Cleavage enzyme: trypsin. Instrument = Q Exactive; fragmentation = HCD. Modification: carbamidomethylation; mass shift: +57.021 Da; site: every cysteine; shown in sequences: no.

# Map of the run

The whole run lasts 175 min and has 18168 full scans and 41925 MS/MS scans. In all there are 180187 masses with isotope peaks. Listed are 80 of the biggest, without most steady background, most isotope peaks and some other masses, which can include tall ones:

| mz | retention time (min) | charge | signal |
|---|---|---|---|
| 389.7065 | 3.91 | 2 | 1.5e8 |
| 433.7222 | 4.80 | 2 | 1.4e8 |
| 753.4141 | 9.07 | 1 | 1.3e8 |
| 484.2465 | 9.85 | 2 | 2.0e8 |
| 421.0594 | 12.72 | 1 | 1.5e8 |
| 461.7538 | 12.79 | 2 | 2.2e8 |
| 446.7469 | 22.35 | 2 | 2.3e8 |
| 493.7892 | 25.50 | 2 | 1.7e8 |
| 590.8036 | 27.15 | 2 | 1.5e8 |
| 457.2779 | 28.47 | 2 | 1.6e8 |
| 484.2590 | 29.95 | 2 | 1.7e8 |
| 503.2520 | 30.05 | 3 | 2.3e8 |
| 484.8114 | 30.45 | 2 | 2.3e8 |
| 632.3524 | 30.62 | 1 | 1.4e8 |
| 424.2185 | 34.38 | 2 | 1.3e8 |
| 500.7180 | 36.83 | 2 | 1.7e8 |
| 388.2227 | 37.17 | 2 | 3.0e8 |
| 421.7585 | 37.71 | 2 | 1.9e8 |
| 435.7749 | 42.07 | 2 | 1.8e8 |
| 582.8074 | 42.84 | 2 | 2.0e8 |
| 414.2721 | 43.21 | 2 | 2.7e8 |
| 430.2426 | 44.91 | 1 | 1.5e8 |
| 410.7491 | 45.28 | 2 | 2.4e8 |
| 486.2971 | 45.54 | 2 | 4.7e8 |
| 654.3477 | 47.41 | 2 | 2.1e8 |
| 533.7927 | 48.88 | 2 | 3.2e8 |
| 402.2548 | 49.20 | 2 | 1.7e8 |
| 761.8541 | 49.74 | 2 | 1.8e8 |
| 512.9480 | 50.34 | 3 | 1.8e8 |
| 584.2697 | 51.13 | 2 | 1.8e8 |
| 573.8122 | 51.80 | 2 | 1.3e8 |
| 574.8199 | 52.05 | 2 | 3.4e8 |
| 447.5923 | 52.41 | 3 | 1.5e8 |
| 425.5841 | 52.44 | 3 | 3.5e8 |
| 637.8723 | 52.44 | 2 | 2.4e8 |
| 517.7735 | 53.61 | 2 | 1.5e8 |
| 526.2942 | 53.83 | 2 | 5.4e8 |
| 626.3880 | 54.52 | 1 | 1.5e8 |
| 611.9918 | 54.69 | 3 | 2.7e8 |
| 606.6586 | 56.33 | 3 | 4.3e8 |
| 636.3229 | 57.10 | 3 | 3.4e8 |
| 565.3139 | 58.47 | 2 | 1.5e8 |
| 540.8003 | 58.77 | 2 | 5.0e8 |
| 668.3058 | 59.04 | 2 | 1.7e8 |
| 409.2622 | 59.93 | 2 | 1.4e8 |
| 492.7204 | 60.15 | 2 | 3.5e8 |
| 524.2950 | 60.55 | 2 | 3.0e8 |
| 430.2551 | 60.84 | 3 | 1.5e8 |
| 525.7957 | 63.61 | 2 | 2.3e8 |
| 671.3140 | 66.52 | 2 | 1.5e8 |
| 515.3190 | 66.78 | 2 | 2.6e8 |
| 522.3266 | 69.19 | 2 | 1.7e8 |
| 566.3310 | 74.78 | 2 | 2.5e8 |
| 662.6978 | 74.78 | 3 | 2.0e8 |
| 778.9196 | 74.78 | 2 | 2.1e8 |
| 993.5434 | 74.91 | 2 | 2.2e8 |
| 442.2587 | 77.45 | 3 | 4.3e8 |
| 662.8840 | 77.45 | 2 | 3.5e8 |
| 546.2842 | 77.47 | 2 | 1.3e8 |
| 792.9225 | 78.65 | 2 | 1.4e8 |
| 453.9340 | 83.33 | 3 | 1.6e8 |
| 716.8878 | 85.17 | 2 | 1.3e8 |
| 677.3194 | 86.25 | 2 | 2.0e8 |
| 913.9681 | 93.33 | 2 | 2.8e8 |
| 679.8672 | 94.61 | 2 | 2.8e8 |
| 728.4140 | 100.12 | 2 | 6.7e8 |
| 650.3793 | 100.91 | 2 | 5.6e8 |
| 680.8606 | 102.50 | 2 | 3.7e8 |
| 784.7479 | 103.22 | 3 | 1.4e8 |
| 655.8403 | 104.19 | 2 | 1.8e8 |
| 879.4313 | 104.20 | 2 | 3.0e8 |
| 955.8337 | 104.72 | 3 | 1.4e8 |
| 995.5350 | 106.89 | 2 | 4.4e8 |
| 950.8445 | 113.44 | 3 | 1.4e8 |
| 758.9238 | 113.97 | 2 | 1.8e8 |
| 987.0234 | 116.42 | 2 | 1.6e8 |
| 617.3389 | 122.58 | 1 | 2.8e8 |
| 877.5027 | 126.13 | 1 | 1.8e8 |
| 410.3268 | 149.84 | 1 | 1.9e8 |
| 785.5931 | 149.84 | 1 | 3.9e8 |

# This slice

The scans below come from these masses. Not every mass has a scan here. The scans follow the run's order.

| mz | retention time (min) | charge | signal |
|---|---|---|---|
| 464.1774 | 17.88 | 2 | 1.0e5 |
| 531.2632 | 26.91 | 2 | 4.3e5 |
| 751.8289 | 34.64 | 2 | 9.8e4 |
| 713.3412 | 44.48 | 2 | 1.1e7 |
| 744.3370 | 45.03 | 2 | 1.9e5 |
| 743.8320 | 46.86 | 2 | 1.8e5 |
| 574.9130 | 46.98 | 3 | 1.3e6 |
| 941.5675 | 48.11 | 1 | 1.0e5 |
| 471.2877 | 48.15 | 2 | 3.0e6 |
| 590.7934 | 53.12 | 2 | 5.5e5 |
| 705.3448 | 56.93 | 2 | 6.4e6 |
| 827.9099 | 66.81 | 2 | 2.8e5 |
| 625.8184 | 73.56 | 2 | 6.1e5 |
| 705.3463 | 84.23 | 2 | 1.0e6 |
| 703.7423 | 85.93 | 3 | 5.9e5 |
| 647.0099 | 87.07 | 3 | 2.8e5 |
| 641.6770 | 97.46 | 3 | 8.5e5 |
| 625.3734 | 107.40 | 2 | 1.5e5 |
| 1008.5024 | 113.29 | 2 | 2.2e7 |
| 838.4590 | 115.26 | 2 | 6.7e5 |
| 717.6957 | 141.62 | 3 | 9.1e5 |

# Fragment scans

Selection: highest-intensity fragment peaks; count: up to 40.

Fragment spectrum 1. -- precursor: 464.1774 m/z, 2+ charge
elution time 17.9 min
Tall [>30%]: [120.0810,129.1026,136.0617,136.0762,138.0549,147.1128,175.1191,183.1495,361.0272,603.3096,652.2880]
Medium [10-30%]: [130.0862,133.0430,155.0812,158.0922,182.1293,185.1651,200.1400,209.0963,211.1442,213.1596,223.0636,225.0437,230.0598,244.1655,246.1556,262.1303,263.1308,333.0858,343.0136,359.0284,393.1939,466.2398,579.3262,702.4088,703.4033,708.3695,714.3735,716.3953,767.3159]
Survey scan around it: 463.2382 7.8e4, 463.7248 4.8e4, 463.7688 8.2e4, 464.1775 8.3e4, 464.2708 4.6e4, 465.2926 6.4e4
Identified fragments:
y1	175.1191
y3	393.1939
y6	652.2880
y7	767.3159
b3	333.0858
y1-NH3	158.0922
a1	133.0430
First choice: CDGMASMR
Probability correct: 0.98

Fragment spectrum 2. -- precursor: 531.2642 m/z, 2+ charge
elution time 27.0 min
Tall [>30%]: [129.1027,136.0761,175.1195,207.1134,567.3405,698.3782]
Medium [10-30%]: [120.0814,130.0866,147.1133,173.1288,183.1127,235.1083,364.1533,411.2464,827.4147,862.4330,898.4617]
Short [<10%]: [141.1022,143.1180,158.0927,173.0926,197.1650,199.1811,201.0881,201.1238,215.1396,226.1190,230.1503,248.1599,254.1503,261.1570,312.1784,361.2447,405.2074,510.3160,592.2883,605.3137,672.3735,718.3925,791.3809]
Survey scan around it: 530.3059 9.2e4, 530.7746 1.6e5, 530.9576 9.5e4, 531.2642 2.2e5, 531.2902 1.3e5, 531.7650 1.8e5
Identified fragments:
y1	175.1195
y2	312.1784
y3	411.2464
y4	510.3160
y5	567.3405
y6	698.3782
y7	827.4147
y8	898.4617
b2	235.1083
b3	364.1533
y1-NH3	158.0927
y7-H2O++	405.2074
a2	207.1134
internal AE-CO	173.0926
internal AE	201.0881
Imm-Y	136.0761
First choice: YAEMGVVHR
Probability correct: 0.99

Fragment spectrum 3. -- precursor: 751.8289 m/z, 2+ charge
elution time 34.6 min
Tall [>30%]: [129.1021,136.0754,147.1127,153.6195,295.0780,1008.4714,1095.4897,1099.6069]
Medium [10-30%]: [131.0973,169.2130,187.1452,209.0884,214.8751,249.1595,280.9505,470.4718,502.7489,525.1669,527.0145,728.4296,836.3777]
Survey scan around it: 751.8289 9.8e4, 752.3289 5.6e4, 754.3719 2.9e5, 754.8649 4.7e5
Identified fragments:
y1	147.1127
y9	1008.4714
y10	1095.4897
b2	295.0780
y1-H2O	129.1021
First choice: M(ox)M(ox)LSPETSVCSTK
Probability correct: 0.90

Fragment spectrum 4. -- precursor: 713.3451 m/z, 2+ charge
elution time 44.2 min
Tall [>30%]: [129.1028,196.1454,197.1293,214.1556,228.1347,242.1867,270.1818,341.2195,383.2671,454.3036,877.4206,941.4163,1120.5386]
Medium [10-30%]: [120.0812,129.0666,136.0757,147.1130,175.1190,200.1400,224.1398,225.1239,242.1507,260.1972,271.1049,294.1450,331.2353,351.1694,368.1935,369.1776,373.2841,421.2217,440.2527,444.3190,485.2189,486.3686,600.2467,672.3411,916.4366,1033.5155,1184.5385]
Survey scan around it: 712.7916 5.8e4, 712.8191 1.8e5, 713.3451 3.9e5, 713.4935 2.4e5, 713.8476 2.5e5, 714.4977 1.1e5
Identified fragments:
y1	175.1190
y3	485.2189
y4	600.2467
y8	941.4163
y11	1184.5385
b2	242.1507
y3-CH4SO	421.2217
y8-CH4SO	877.4206
y10-CH4SO	1033.5155
y11-CH4SO	1120.5386
b2-H2O	224.1398
b2-NH3	225.1239
b4-H2O	368.1935
b4-NH3	369.1776
a2	214.1556
Imm-Y	136.0757
First choice: QISGVGGQVDYM(ox)R
Probability correct: 0.90

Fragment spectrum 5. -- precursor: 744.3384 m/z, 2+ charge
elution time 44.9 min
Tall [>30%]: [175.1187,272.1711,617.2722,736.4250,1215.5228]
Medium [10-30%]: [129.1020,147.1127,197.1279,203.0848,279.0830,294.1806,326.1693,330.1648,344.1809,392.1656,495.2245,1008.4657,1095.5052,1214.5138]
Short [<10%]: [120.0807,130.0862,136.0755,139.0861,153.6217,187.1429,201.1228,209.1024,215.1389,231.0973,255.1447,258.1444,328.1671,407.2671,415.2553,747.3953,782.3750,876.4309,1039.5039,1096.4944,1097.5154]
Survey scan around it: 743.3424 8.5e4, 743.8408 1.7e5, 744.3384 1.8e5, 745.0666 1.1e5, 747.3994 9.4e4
Identified fragments:
y1	147.1127
y4	495.2245
y7	782.3750
y9	1008.4657
y10	1095.5052
b2	279.0830
b3	392.1656
y1-H2O	129.1020
y1-NH3	130.0862
b3-CH4SO	328.1671
First choice: M(ox)MLSPETSVCSTK isolated at M+1
Probability correct: 0.60
Alternatives: MM(ox)LSPETSVCSTK isolated at M+1 (confidence 0.35)
The doubt is over which residue is modified.

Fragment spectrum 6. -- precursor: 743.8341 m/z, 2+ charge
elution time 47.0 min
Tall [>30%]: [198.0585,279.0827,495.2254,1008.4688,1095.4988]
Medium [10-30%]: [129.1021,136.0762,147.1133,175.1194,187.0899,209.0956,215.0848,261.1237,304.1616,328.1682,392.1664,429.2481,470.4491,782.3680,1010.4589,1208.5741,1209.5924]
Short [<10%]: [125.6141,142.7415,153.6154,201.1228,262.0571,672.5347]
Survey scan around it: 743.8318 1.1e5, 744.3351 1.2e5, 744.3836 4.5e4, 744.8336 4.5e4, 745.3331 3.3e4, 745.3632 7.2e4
Relative to scan 3, this peptide measures about 15.99 Da lighter. The peaks in common include that scan's y1, y9 and y10. Shifted by that mass: that scan's b2 to 279.0827.
Identified fragments:
y1	147.1133
y4	495.2254
y7	782.3680
y9	1008.4688
y10	1095.4988
y11	1208.5741
b2	279.0827
b3	392.1664
y1-H2O	129.1021
b2-CH4SO	215.0848
b3-CH4SO	328.1682
internal LS	201.1228
First choice: MM(ox)LSPETSVCSTK
Probability correct: 0.70
Alternatives: M(ox)MLSPETSVCSTK (confidence 0.30)
The doubt is over which residue is modified.

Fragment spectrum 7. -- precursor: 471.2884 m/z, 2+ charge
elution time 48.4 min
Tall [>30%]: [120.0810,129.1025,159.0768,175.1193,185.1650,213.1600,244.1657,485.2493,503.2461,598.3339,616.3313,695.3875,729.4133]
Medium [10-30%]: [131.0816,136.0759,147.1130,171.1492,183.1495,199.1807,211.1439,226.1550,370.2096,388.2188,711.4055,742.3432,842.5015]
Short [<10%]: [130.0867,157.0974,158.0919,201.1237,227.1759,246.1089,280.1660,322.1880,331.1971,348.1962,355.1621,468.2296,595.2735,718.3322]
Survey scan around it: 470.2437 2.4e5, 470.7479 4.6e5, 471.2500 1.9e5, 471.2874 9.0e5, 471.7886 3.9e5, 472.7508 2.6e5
Identified fragments:
y1	147.1130
y2	244.1657
y3	331.1971
y4	388.2188
y5	503.2461
y6	616.3313
y7	729.4133
y8	842.5015
b2	213.1600
y1-H2O	129.1025
y1-NH3	130.0867
y2-H2O	226.1550
y4-H2O	370.2096
y7-H2O	711.4055
a2	185.1650
internal LL-CO	199.1807
internal LL	227.1759
First choice: VLLIN(deam)GSPK
Probability correct: 0.99

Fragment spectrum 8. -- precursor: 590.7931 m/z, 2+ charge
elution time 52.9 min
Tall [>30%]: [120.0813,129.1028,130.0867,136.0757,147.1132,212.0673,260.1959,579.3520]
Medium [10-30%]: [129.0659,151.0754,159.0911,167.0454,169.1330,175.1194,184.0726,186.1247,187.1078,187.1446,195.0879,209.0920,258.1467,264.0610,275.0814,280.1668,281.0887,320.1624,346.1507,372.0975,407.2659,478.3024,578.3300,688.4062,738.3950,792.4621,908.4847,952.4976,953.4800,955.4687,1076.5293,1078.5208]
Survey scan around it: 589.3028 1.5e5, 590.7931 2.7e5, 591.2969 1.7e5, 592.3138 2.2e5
Identified fragments:
y1	147.1132
y2	260.1959
y3	407.2659
y4	478.3024
y5	579.3520
y7	792.4621
y8	952.4976
y1-H2O	129.1028
y1-NH3	130.0867
b2-NH3	212.0673
b3-NH3	372.0975
internal NC	275.0814
internal TAF	320.1624
Imm-F	120.0813
First choice: NNCNVTAFIK
Probability correct: 0.99

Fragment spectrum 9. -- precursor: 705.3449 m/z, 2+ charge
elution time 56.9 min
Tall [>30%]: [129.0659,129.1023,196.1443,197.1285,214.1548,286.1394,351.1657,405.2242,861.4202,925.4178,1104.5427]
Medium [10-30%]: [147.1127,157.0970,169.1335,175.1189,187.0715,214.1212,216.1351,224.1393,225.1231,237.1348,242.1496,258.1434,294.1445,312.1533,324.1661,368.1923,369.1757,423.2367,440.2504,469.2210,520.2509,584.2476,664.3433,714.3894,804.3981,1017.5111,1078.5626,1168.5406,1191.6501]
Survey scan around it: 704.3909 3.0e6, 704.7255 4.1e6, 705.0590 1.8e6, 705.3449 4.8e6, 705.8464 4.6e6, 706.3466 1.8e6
Against scan 4, the neutral mass is about 16.00 Da lighter. Recurring here: that scan's b2 and y1. Shifted by that mass: scan 4's y3 to 469.2210, y4 to 584.2476, y8 to 925.4178, y11 to 1168.5406.
Identified fragments:
y1	175.1189
y3	469.2210
y4	584.2476
y8	925.4178
y11	1168.5406
b2	242.1496
b2-H2O	224.1393
b2-NH3	225.1231
b3-NH3	312.1533
b4-H2O	368.1923
b4-NH3	369.1757
a2	214.1548
internal ISG	258.1434
First choice: QISGVGGQVDYMR
Probability correct: 0.99

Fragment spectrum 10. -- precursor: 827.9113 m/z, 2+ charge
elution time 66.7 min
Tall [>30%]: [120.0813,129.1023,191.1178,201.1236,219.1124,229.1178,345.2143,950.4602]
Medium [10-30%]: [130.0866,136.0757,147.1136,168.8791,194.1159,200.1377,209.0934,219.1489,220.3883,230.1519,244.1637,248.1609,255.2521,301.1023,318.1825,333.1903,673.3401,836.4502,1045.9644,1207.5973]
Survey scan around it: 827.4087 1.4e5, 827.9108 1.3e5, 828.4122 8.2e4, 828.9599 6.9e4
Identified fragments:
y1	147.1136
y2	248.1609
y3	345.2143
y8	950.4602
y11	1207.5973
b2	219.1124
b3	318.1825
y1-H2O	129.1023
y1-NH3	130.0866
y2-H2O	230.1519
a2	191.1178
internal SL	201.1236
internal VE	229.1178
Imm-F	120.0813
Imm-Y	136.0757
First choice: AFVEGSLYNEAQPTK isolated at M+1
Probability correct: 0.99

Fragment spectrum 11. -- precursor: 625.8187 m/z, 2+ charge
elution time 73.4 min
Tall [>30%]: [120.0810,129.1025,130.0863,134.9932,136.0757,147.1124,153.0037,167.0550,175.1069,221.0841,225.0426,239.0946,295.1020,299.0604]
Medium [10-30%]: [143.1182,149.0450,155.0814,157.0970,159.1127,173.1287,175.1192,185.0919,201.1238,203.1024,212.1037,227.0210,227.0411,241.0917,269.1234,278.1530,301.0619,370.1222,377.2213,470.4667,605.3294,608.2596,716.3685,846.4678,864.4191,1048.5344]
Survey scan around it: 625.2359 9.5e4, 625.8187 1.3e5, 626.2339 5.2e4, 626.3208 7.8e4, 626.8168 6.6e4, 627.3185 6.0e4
Identified fragments:
y1	147.1124
y2	278.1530
y3	377.2213
y5	605.3294
y7	846.4678
y9	1048.5344
b2	203.1024
y1-H2O	129.1025
y1-NH3	130.0863
y6-NH3	716.3685
b2-H2O	185.0919
a2	175.1069
First choice: TTSDLQDLVMK
Probability correct: 0.95

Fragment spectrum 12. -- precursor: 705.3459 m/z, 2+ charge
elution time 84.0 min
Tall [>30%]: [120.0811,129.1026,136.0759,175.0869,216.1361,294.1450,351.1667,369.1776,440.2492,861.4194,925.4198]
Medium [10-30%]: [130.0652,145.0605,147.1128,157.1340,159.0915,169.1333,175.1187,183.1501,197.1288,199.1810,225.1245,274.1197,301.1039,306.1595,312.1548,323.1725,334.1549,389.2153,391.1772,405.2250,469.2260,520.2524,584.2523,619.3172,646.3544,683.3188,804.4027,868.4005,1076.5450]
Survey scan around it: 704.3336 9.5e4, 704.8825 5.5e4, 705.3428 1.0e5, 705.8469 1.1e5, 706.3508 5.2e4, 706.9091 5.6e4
The same precursor as scan 9, but 27 min later. Recurring here: scan 9's y1, y3, y4 and y8.
Identified fragments:
y1	175.1187
y2	306.1595
y3	469.2260
y4	584.2523
y5	683.3188
y7	868.4005
y8	925.4198
b2-NH3	225.1245
b3-NH3	312.1548
b4-NH3	369.1776
Imm-Y	136.0759
First choice: QISGVGGQVDYMR
Probability correct: 0.99

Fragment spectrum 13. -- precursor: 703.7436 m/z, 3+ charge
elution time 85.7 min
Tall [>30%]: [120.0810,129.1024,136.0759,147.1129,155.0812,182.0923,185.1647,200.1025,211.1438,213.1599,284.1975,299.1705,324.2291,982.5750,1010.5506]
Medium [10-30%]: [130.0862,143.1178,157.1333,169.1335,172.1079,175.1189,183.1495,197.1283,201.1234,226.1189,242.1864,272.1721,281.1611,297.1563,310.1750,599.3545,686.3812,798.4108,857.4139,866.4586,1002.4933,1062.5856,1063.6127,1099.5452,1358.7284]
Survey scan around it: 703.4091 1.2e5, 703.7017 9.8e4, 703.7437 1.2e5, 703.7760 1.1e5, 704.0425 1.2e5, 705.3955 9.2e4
Identified fragments:
y1	147.1129
y2	310.1750
y8	866.4586
y10	1062.5856
y13	1358.7284
b2	200.1025
b3	299.1705
y1-H2O	129.1024
y1-NH3	130.0862
b2-H2O	182.0923
b3-H2O	281.1611
a2	172.1079
internal PQA	297.1563
internal PLL	324.2291
Imm-Y	136.0759
First choice: QAVPLLKPQAPVVGTGIEYK isolated at M+1
Probability correct: 0.90

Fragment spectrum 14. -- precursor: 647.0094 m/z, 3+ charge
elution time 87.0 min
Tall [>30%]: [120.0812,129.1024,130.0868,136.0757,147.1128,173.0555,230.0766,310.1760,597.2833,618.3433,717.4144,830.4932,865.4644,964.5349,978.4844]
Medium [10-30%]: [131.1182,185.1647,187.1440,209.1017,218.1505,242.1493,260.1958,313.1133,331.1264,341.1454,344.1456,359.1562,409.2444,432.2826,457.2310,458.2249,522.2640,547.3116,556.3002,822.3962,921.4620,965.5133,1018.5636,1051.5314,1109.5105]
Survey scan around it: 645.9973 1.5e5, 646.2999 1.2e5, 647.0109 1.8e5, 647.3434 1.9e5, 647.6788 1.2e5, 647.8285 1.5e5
Identified fragments:
y1	147.1128
y2	260.1958
y4	432.2826
y5	547.3116
y6	618.3433
y7	717.4144
y8	830.4932
y10	1018.5636
b6	597.2833
b9	822.3962
b10	921.4620
b11	978.4844
b12	1109.5105
y1-H2O	129.1024
y1-NH3	130.0868
internal HA	209.1017
internal ADTA	359.1562
First choice: GIM(ox)HAAPAGVGMIVADTALK
Probability correct: 0.98

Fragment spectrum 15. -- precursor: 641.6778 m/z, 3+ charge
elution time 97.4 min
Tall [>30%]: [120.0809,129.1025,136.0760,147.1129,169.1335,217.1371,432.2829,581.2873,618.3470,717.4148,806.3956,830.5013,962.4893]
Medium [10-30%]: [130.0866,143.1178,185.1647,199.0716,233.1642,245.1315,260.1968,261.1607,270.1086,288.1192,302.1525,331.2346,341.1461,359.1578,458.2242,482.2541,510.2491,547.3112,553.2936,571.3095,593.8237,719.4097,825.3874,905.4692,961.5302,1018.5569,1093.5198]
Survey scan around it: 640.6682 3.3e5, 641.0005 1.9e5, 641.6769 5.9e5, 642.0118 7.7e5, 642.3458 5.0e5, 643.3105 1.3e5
Relative to scan 14, this peptide measures about 15.99 Da lighter. Recurring here: that scan's y1, y2, y4, y5, y6, y7, y8 and y10. Moved by the same mass: that scan's b6 to 581.2873, b9 to 806.3956, b10 to 905.4692, b11 to 962.4893, b12 to 1093.5198.
Identified fragments:
y1	147.1129
y2	260.1968
y3	331.2346
y4	432.2829
y5	547.3112
y6	618.3470
y7	717.4148
y8	830.5013
y9	961.5302
y10	1018.5569
b3	302.1525
b5	510.2491
b6	581.2873
b9	806.3956
b10	905.4692
b11	962.4893
b12	1093.5198
y1-H2O	129.1025
y1-NH3	130.0866
a2	143.1178
a5	482.2541
a6	553.2936
internal IM-CO	217.1371
internal IM	245.1315
internal ADT-H2O	270.1086
internal ADT	288.1192
internal ADTA	359.1578
First choice: GIMHAAPAGVGMIVADTALK
Probability correct: 0.99

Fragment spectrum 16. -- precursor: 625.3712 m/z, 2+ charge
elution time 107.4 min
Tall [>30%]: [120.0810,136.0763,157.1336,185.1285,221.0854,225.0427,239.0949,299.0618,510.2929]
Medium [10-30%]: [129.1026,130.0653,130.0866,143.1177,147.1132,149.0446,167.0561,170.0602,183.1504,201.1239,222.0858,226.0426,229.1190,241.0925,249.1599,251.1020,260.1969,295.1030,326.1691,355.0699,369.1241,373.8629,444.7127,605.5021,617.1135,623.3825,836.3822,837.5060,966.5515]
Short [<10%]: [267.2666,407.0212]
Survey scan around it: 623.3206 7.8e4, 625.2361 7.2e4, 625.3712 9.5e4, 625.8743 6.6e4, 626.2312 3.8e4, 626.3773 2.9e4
Identified fragments:
y1	147.1132
y2	260.1969
y4	510.2929
y5	623.3825
y7	837.5060
y8	966.5515
b2	185.1285
y1-H2O	129.1026
y1-NH3	130.0866
a2	157.1336
Imm-Y	136.0763
First choice: IAVETIISYIK
Probability correct: 0.99

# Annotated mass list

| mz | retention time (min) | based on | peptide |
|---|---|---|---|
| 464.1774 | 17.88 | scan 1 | CDGMASMR |
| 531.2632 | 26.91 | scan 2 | YAEMGVVHR |
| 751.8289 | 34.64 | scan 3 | M(ox)M(ox)LSPETSVCSTK |
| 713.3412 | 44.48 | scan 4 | QISGVGGQVDYM(ox)R |
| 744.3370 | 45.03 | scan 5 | M(ox)MLSPETSVCSTK isolated at M+1 (site uncertain) |
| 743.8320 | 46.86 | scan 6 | MM(ox)LSPETSVCSTK (site uncertain) |
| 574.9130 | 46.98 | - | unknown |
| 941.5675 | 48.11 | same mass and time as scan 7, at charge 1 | VLLIN(deam)GSPK |
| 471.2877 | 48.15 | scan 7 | VLLIN(deam)GSPK |
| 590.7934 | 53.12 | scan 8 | NNCNVTAFIK |
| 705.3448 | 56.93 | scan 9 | QISGVGGQVDYMR |
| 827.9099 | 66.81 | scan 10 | AFVEGSLYNEAQPTK isolated at M+1 |
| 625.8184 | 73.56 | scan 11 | TTSDLQDLVMK |
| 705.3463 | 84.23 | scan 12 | QISGVGGQVDYMR |
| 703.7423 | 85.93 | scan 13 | QAVPLLKPQAPVVGTGIEYK isolated at M+1 |
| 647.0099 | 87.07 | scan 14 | GIM(ox)HAAPAGVGMIVADTALK |
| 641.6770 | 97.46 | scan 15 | GIMHAAPAGVGMIVADTALK |
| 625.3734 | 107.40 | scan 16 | IAVETIISYIK |
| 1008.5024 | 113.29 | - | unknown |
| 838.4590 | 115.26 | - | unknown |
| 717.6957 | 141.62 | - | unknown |